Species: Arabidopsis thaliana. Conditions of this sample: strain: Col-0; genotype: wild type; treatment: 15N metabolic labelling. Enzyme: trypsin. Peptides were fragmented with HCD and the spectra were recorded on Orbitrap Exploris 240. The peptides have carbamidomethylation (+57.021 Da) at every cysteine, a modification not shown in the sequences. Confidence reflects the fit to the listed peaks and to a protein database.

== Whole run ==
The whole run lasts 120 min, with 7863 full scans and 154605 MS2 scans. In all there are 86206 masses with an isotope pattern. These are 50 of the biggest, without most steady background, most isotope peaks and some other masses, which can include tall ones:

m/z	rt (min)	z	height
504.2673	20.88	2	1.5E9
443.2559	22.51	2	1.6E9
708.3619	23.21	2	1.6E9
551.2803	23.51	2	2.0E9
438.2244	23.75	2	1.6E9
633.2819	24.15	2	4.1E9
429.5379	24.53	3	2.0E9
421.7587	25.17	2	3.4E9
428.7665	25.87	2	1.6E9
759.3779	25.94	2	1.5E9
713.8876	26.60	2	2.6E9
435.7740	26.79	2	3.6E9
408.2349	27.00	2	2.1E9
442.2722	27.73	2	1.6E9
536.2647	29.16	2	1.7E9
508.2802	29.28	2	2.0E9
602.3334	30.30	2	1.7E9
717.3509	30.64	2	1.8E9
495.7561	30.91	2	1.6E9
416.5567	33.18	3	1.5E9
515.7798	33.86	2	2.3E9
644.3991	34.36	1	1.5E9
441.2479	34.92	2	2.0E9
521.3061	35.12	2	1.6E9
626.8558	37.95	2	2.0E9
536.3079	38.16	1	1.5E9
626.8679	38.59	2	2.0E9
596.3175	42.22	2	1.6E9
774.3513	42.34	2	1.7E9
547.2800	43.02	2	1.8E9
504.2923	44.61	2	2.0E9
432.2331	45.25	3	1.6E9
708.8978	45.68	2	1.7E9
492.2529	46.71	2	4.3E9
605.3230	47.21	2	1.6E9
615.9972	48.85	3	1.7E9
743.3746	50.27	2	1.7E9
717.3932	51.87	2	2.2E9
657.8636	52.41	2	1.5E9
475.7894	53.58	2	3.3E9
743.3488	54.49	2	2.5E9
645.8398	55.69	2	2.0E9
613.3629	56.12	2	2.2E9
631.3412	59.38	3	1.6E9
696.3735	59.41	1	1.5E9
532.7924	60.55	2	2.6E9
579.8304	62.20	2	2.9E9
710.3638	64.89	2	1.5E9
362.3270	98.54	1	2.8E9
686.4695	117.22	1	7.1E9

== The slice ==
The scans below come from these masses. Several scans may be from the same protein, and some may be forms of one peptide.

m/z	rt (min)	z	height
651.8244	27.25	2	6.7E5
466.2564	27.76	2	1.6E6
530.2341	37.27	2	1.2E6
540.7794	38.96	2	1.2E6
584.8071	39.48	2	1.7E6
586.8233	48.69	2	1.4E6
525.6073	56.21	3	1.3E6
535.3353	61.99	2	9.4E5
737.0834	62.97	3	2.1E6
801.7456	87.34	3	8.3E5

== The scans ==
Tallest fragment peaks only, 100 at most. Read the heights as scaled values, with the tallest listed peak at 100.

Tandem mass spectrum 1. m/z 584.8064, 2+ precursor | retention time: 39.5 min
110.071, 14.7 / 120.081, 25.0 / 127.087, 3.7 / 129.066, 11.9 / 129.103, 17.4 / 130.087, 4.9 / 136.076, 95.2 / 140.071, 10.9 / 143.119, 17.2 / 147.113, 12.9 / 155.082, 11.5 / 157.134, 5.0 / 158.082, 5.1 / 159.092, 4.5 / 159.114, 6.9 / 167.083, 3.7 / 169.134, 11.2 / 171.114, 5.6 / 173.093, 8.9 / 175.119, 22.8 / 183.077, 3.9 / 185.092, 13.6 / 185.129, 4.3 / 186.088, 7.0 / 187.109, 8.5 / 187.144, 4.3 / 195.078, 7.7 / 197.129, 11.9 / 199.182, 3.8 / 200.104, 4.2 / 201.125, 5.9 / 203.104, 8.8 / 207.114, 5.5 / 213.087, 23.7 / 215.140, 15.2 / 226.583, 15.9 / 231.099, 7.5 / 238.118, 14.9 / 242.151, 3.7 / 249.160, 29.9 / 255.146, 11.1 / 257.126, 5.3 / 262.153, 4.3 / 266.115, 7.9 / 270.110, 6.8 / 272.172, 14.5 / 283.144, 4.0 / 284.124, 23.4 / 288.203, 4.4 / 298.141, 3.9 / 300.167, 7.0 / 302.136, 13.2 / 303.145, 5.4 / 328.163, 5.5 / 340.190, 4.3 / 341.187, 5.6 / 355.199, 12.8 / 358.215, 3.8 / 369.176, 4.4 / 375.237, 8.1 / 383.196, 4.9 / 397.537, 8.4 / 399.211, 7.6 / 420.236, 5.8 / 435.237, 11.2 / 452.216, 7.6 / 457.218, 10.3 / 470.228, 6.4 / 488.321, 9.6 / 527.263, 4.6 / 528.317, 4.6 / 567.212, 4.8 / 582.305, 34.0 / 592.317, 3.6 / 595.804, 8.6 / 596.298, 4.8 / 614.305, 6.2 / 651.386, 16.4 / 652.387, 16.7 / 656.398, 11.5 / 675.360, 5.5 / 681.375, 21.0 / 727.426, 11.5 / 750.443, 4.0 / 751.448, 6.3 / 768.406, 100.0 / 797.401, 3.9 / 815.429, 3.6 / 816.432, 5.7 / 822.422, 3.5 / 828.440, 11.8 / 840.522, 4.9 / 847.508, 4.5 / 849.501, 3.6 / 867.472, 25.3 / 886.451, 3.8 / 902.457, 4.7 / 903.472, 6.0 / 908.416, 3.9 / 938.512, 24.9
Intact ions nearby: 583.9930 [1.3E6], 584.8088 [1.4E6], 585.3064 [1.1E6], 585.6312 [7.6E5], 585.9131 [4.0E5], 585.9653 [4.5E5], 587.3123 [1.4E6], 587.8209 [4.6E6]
Assigned peaks:
immonium F	120.081
immonium Y	136.076
internal AV-CO	143.119
internal TA-H2O	155.082
internal VS-CO	159.114
internal AV	171.114
internal TA	173.093
y1	175.119
internal VS	187.109
a2	203.104
b2-H2O	213.087
b2	231.099
y2-NH3	255.146
y2	272.172
b3-H2O	284.124
b3	302.136
y5++	341.187
b4-H2O	383.196
y3	435.237
b5-H2O	470.228
y4	582.305
y5	681.375
y6	768.406
y7	867.472
y8	938.512
Candidate sequences:
#1 ETAVSVFYPR 0.99
Source protein: ATP-dependent zinc metalloprotease FTSH 12, chloroplastic (FTSH12, Q9SAJ3)
Apparently also in the isolation window: KLANVSSDSPVYLSLR (3+, m/z 583.66): y2 288.203, y3 375.237, y4 488.321, y5 651.386, b8 815.429, y7 847.508, b9 902.457

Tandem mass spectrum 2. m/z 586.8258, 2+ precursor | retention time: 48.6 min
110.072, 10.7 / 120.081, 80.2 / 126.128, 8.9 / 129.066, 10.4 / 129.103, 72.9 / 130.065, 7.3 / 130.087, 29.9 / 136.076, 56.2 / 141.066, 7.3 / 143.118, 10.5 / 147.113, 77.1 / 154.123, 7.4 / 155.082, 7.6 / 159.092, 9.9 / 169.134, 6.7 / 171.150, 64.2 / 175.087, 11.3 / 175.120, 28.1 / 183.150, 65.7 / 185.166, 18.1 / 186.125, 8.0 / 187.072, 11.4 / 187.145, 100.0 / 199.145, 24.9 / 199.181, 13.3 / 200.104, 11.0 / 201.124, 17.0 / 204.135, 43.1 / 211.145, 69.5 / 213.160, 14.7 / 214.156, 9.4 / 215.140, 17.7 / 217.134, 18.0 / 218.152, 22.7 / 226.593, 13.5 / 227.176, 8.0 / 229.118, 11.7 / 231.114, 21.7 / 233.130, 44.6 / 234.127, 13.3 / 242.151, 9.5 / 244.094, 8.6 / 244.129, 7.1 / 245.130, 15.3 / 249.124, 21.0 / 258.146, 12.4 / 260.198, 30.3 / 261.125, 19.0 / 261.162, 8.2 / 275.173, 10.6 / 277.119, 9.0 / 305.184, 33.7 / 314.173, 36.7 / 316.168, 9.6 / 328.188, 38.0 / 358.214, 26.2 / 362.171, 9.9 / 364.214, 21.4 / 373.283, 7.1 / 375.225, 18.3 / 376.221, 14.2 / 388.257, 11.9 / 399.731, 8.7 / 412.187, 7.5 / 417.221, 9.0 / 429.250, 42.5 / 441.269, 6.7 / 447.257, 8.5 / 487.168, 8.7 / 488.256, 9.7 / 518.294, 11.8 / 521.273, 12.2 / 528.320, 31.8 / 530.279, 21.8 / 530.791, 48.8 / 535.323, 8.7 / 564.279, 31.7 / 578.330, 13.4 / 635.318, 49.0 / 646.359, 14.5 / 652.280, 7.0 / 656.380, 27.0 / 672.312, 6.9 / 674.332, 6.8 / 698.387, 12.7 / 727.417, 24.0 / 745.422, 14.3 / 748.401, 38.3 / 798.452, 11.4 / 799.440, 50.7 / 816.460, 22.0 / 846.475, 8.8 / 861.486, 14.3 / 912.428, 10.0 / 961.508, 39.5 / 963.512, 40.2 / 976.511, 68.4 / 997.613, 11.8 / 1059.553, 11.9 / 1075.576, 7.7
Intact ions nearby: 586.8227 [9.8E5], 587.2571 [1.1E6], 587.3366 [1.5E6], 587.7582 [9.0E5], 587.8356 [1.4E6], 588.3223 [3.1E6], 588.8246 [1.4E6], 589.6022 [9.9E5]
Assigned peaks:
immonium F	120.081
y1-H2O	129.103
y1-NH3	130.087
immonium Y	136.076
y1	147.113
a2	183.150
b2	211.145
y2-NH3	258.146
y2	275.173
internal PYT	362.171
y3	388.257
internal TYF	412.187
y4-NH3	518.294
y8-H2O++	521.273
y8++	530.279
y4	535.323
y5	698.387
y6	799.440
y8	1059.553
Candidate sequences:
#1 LPYTYFLQK 0.99
Source protein: ATP-dependent zinc metalloprotease FTSH 12, chloroplastic (FTSH12, Q9SAJ3)

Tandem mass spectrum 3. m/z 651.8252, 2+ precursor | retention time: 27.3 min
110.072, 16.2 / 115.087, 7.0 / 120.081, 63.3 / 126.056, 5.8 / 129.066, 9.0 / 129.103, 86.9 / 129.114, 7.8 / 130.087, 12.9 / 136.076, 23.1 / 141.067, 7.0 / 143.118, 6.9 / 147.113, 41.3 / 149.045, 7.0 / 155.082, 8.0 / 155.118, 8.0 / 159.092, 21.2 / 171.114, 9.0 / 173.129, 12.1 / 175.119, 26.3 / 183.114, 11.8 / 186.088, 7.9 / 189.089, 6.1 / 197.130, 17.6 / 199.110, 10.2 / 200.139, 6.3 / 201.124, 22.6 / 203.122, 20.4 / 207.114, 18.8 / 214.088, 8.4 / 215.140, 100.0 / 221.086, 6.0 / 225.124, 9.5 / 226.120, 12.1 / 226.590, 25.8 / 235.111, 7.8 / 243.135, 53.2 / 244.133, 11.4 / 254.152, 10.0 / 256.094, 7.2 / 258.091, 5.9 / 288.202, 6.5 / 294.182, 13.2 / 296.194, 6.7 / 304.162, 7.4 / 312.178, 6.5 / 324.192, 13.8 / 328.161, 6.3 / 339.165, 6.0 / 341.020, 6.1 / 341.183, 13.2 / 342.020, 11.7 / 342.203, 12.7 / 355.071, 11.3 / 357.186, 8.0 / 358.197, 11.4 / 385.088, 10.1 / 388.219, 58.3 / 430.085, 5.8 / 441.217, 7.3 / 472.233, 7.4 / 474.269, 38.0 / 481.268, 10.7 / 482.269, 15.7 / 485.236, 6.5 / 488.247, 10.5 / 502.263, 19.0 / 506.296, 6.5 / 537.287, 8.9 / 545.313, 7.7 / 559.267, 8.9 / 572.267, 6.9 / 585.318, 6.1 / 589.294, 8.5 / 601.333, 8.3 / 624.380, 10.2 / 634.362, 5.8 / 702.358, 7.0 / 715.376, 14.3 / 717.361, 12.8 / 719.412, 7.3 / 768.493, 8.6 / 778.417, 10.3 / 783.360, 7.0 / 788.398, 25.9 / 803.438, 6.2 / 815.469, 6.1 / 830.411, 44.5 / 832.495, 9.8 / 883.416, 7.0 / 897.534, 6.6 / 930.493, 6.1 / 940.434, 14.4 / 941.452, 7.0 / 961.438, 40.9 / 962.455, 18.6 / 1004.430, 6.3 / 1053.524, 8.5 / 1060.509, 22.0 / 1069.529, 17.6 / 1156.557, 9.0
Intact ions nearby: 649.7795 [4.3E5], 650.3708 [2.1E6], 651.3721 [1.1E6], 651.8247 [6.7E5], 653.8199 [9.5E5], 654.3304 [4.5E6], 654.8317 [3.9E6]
Assigned peaks:
y1-H2O	129.103
y1-NH3	130.087
y1	147.113
a2	215.140
b2-H2O	225.124
b2	243.135
b3-H2O	324.192
internal NVN	328.161
b3	342.203
y7++	358.197
y4	388.219
y5-NH3	485.236
y5	502.263
y6	601.333
y7	715.376
y8	830.411
y9	961.438
y10	1060.509
y11-NH3	1156.557
Candidate sequences:
#1 EIVMDNVNPGSK 0.99
Source protein: Acyl-CoA-binding domain-containing protein 4 (ACBP4, Q9MA55)

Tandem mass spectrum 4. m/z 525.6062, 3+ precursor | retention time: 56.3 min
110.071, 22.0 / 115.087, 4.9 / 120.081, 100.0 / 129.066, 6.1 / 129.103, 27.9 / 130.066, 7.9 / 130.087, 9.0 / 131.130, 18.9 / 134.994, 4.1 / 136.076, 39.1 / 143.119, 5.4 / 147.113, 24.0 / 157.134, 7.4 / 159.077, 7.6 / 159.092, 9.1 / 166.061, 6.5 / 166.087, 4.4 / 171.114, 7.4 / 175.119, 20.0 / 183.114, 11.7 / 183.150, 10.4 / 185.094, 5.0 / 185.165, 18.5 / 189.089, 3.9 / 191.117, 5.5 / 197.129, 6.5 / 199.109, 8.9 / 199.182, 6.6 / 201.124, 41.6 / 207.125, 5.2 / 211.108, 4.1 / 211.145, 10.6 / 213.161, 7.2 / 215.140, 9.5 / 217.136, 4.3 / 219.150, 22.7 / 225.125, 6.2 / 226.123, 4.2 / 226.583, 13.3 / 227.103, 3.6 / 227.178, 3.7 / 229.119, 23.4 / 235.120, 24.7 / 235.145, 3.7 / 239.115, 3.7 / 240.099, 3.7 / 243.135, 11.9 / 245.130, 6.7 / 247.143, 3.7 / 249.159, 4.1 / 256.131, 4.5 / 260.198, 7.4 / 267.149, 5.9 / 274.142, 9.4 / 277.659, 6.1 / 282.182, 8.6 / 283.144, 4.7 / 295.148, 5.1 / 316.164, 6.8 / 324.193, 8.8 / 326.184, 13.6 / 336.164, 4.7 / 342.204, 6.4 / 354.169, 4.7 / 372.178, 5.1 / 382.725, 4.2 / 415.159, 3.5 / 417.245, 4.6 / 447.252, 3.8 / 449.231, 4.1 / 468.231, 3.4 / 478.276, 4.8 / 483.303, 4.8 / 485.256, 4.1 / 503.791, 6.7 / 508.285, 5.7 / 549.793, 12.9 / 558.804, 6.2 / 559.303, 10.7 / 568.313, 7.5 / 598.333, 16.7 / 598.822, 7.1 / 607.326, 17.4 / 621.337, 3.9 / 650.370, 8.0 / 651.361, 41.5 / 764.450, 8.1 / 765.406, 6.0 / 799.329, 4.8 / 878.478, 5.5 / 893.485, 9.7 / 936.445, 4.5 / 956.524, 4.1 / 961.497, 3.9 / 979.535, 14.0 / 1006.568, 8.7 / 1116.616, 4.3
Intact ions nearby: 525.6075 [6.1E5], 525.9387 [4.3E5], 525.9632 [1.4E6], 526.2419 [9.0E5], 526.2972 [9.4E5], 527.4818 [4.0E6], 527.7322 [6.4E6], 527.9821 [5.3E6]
Assigned peaks:
immonium H	110.071
immonium F	120.081
y1-H2O	129.103
y1-NH3	130.087
y1	147.113
immonium W	159.092
a2	219.150
b2	247.143
y2	260.198
y4	478.276
y9-H2O++	549.793
y9++	558.804
y10-NH3++	598.822
y10++	607.326
y6	765.406
y7	878.478
y8	979.535
Candidate sequences:
#1 VFDPHTITWSMLK 0.98
Source protein: Acyl-CoA-binding domain-containing protein 4 (ACBP4, Q9MA55)

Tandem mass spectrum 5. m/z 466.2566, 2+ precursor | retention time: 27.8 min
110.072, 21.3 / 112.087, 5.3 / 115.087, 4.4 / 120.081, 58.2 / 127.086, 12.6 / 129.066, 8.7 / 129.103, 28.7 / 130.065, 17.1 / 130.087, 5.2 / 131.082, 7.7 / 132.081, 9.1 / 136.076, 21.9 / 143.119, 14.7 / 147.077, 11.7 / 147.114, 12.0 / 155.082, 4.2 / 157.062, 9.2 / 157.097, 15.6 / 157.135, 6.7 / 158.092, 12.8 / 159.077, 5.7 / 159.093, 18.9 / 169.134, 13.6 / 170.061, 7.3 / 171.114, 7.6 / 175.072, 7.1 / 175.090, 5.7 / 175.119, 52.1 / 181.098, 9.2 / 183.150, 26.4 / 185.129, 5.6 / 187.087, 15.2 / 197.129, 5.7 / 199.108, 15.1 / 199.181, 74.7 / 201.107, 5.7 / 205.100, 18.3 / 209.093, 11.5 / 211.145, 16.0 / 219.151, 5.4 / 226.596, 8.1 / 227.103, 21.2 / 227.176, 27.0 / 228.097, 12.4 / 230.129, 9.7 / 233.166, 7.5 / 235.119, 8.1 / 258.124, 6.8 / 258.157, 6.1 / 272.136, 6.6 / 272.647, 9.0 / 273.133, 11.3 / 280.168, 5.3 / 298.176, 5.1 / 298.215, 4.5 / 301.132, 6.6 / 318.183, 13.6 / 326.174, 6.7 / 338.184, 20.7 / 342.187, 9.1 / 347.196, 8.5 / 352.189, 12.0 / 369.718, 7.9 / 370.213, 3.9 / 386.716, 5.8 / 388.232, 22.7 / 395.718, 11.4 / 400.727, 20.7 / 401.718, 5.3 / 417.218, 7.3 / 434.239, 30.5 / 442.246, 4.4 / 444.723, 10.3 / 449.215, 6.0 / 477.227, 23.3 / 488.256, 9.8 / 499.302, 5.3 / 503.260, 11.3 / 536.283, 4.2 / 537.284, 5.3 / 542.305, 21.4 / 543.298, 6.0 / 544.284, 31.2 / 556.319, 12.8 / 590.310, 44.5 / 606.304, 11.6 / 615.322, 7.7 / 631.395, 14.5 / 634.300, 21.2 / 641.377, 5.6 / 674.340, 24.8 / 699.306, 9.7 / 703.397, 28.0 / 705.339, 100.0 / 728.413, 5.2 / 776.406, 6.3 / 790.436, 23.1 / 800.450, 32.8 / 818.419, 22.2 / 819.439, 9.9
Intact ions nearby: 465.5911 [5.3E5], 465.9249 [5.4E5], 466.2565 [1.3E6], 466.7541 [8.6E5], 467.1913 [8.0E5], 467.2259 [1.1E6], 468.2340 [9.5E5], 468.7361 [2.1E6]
Assigned peaks:
immonium R-NH3	112.087
y1-NH3	158.092
y1	175.119
a2	199.181
b2	227.176
y2-NH3	272.136
b3	298.215
y3	388.232
y4	503.260
b5	544.284
y5	634.300
y6	705.339
y7	818.419
Candidate sequences:
#1 ILAMDVNR 0.99
Source protein: Caffeoyl-CoA O-methyltransferase 1 (CCOAOMT1, O49499)

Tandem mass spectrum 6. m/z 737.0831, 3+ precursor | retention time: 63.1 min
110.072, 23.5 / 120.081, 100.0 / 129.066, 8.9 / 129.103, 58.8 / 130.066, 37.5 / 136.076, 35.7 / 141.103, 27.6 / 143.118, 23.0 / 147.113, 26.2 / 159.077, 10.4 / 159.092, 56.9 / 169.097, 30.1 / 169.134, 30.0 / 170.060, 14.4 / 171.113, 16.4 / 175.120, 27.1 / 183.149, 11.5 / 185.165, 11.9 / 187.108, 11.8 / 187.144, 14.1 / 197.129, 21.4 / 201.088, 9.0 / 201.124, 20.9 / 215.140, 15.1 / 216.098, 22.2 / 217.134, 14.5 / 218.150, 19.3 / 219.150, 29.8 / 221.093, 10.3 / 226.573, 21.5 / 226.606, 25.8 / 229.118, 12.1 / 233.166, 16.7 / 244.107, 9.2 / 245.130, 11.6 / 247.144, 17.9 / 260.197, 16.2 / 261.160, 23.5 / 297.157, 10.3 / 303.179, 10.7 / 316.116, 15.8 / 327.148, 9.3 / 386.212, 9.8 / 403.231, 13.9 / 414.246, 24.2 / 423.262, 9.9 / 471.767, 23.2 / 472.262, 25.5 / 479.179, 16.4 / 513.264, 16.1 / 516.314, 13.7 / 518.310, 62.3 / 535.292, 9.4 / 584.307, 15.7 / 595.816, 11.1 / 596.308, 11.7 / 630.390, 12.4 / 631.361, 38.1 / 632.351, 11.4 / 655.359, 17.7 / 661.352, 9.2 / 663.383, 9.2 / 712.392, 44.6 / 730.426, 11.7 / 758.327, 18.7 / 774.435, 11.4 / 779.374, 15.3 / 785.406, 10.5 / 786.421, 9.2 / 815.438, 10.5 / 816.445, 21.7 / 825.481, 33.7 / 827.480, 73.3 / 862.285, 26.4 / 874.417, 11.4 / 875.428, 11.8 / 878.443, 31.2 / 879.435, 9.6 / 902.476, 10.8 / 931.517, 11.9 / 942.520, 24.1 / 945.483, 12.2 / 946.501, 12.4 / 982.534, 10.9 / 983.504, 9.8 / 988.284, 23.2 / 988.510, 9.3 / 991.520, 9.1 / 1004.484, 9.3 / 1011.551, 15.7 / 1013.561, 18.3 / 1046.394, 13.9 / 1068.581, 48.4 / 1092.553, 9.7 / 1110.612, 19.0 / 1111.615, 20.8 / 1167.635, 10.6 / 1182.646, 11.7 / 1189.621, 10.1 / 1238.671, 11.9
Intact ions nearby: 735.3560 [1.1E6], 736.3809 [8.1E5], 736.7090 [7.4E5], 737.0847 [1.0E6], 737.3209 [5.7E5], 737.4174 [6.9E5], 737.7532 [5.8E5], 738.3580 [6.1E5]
Assigned peaks:
immonium F	120.081
y2-NH3	201.124
y2	218.150
a2	219.150
b2	247.144
b4	403.231
y10++	471.767
b5	516.314
y14-NH3++	632.351
y7	661.352
y8	774.435
y10	942.520
y11	1013.561
y12	1110.612
y12 isotope	1111.615
Candidate sequences:
#1 VFVGLPTTGGVAPAPAIAATEAKA 0.90
Source protein: Mitochondrial phosphate carrier protein 3, mitochondrial (MPT3, Q9FMU6)

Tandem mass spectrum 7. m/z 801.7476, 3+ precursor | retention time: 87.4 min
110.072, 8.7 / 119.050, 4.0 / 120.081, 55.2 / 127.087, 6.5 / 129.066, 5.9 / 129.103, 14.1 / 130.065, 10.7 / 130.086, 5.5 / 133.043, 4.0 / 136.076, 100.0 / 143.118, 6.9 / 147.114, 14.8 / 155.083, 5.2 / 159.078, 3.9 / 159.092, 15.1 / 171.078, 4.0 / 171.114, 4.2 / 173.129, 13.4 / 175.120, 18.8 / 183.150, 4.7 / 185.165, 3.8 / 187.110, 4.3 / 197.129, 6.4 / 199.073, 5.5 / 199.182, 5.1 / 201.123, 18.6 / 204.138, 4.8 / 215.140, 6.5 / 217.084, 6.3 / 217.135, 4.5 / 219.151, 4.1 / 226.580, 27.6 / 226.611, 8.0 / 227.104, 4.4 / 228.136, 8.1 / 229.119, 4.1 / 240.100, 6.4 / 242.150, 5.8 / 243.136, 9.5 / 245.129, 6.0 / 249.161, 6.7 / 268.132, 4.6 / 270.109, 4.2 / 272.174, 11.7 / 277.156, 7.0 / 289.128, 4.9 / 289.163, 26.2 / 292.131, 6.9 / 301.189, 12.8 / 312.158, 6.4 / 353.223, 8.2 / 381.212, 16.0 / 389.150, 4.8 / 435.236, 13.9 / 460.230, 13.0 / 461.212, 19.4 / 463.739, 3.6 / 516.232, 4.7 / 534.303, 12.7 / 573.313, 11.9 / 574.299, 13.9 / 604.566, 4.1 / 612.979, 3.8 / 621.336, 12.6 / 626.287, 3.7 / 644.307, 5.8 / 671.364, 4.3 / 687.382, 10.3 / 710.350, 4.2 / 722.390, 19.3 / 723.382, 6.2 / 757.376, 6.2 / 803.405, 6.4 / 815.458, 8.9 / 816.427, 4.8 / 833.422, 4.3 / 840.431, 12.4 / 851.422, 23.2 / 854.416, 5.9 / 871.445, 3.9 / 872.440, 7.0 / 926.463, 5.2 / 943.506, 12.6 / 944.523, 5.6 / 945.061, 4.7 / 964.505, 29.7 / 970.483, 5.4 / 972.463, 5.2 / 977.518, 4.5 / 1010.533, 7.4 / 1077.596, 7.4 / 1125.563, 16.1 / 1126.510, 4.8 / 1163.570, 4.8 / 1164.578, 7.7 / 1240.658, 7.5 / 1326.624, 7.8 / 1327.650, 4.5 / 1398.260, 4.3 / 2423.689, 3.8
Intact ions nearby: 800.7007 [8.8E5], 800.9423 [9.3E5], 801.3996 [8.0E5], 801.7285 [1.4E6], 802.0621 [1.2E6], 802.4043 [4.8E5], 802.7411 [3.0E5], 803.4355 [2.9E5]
Assigned peaks:
immonium Y	136.076
a2	173.129
y1	175.120
b2	201.123
y2	272.174
y3	435.236
y4	534.303
y5	621.336
y6	722.390
y12-H2O++	757.376
y7-H2O	833.422
y7	851.422
b8-H2O	854.416
y14-H2O++	871.445
b8	872.440
y8	964.505
y16-H2O++	972.463
y9	1077.596
b10	1163.570
y10	1240.658
b11	1326.624
Candidate sequences:
#1 SLLQSDDLYQYILETSVYPR 0.99
Source protein: Caffeoyl-CoA O-methyltransferase 1 (CCOAOMT1, O49499)

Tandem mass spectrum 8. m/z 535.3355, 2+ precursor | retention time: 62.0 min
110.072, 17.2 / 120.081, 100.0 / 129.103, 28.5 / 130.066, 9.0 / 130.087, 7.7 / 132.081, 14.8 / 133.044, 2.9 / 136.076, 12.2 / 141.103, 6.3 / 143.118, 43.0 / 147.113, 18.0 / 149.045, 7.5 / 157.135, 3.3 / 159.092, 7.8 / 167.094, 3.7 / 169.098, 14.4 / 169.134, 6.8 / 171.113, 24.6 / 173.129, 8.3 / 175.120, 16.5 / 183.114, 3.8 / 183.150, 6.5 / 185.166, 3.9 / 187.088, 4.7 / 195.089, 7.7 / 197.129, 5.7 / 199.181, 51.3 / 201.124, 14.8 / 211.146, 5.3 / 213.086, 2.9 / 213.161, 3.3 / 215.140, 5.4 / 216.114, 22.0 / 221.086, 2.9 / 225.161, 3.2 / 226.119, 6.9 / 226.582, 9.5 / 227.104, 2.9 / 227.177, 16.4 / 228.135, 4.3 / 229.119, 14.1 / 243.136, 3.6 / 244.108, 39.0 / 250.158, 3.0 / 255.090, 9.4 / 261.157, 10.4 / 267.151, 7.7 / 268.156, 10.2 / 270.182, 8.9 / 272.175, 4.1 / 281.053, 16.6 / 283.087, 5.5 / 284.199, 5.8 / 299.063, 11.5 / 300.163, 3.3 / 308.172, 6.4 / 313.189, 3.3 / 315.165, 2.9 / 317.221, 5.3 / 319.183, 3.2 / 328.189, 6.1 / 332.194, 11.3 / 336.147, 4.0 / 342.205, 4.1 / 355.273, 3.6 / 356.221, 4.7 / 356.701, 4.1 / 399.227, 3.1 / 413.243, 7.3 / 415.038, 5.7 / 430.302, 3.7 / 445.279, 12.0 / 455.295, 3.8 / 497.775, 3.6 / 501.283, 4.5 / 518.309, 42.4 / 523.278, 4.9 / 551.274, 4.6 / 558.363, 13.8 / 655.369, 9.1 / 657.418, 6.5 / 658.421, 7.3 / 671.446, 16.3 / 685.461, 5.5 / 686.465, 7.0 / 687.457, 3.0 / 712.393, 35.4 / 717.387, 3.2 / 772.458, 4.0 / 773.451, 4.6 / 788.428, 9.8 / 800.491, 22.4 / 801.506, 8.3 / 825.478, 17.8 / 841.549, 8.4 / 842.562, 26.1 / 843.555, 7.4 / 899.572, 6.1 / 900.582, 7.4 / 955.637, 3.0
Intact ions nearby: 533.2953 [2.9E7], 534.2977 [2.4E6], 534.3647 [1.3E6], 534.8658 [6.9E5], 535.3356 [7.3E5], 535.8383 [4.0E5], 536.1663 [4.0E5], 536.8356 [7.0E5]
Assigned peaks:
y1-H2O	129.103
y1-NH3	130.087
a2	143.118
y1	147.113
b2	171.113
y2	261.157
b3	270.182
y3-NH3	315.165
y3	332.194
b4	399.227
y4	445.279
y5	558.363
y6	671.446
y7	800.491
Candidate sequences:
#1 GLVEILLANK 0.99
Source protein: hypothetical protein (AT9943_LOCUS6242, A0A7G2E8P3)

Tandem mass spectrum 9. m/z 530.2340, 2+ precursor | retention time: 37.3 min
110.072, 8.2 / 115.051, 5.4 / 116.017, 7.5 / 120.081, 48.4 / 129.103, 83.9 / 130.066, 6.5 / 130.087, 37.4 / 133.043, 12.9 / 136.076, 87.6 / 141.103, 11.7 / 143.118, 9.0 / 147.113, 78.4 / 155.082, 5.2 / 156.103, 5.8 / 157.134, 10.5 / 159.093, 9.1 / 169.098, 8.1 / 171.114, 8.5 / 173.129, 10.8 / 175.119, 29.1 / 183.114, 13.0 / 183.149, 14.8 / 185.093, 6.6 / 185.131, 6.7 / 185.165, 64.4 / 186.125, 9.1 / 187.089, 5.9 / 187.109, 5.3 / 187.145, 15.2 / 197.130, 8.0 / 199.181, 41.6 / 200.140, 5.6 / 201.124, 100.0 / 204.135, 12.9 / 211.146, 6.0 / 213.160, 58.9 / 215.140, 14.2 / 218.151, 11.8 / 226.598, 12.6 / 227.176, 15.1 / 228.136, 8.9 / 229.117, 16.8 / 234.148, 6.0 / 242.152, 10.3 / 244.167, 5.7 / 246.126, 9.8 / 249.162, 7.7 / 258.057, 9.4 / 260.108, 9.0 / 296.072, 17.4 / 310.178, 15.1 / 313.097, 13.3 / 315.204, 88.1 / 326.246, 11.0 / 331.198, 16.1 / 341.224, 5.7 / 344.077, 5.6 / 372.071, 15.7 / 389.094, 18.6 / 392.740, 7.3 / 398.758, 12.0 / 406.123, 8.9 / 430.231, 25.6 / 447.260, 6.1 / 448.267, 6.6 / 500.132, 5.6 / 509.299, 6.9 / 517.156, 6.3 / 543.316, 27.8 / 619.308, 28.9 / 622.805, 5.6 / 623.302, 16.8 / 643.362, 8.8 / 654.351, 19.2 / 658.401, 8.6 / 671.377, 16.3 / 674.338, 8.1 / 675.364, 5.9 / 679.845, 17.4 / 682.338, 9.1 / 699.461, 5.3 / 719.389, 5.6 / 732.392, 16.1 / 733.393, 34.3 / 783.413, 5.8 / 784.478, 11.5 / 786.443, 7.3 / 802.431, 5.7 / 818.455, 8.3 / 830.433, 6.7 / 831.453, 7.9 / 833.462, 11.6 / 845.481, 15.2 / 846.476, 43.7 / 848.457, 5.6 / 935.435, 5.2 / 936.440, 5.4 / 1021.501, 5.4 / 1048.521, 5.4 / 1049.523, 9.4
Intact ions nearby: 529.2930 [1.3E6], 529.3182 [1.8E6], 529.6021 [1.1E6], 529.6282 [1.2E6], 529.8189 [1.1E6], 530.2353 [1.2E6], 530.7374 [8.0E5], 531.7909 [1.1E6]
Assigned peaks:
y1-H2O	129.103
y1-NH3	130.087
a1	133.043
y1	147.113
y2-H2O	200.140
y2-NH3	201.124
y2	218.151
b2	258.057
y3	315.204
b3-NH3	372.071
b3	389.094
y4	430.231
b4-NH3	500.132
b4	517.156
y5	543.316
y6-NH3	654.351
y6	671.377
Candidate sequences:
#1 CN(-nh3)MQIDPAK 0.70
Source protein: Mitochondrial phosphate carrier protein 3, mitochondrial (MPT3, Q9FMU6), if the peptide is right

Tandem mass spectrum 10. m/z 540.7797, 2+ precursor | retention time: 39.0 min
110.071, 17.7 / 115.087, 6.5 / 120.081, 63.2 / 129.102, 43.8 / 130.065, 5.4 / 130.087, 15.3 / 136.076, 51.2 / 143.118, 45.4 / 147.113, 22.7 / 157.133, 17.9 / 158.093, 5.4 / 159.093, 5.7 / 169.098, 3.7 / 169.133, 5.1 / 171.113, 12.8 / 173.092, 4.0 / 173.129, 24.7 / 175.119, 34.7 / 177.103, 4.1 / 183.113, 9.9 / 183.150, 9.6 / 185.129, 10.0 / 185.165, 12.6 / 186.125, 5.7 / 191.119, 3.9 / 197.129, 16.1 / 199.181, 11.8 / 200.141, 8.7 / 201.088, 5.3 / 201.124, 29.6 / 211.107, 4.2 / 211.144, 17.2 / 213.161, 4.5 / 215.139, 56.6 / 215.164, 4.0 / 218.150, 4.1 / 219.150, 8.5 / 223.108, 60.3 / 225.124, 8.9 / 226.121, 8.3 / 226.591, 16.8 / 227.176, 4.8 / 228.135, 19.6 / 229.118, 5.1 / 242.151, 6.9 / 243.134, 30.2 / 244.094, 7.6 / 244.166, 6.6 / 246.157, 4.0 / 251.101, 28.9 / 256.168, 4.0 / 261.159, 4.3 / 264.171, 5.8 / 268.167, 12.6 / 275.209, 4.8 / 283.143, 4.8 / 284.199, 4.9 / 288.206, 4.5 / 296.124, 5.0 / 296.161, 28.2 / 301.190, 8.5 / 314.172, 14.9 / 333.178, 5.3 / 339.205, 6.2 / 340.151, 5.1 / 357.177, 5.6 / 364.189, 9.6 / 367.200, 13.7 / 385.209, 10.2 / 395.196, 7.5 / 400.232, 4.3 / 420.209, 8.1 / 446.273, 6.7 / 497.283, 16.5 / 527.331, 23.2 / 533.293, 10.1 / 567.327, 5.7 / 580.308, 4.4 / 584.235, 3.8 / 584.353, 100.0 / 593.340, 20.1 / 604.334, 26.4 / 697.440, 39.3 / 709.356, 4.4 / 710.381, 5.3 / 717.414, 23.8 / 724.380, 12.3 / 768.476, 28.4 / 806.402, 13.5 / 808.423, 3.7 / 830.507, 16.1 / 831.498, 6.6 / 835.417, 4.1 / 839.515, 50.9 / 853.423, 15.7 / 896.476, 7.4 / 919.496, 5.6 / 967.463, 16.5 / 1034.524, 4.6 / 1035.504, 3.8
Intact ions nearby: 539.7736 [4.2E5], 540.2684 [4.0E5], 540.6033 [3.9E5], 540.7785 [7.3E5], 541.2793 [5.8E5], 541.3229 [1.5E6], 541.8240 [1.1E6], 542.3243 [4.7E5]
Assigned peaks:
immonium F	120.081
y1-NH3	158.093
y1	175.119
a2	200.141
b2-NH3	211.107
b2	228.135
y2	246.157
b3-NH3	340.151
b3	357.177
y4	446.273
y5	593.340
y6	724.380
y7	853.423
y8	967.463
Candidate sequences:
#1 INEMFSIAR 0.99
Source protein: ATP-dependent zinc metalloprotease FTSH 12, chloroplastic (FTSH12, Q9SAJ3)
Apparently also in the isolation window: ELAAIGPALAR (2+, m/z 541.32): b2 243.134, b3 314.172, b4 385.209, y5 527.331, y6 584.353, y7 697.440, y8 768.476, y9 839.515

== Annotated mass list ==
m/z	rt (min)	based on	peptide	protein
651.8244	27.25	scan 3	EIVMDNVNPGSK	ACBP4
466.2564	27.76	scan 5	ILAMDVNR	CCOAOMT1
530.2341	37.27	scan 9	CN(-nh3)MQIDPAK (uncertain)	MPT3, if the peptide is right
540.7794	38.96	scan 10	INEMFSIAR	FTSH12
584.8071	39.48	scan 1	ETAVSVFYPR	FTSH12
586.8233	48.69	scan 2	LPYTYFLQK	FTSH12
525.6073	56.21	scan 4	VFDPHTITWSMLK	ACBP4
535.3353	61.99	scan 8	GLVEILLANK	hypothetical protein (A0A7G2E8P3)
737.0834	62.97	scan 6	VFVGLPTTGGVAPAPAIAATEAKA	MPT3
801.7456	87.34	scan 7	SLLQSDDLYQYILETSVYPR	CCOAOMT1

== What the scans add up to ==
- Scans 1, 2 and 10: 3 peptides of ATP-dependent zinc metalloprotease FTSH 12, chloroplastic (FTSH12, Q9SAJ3). These scans cover residues 360-368, 573-581 and 797-806 of its 1008 residues.
- Scans 3 and 4: 2 peptides of Acyl-CoA-binding domain-containing protein 4 (ACBP4, Q9MA55). These scans cover residues 274-286 and 527-538 of its 668 residues.
- Scans 5 and 7: 2 peptides of Caffeoyl-CoA O-methyltransferase 1 (CCOAOMT1, O49499). These scans cover residues 34-53 and 119-126 of its 259 residues.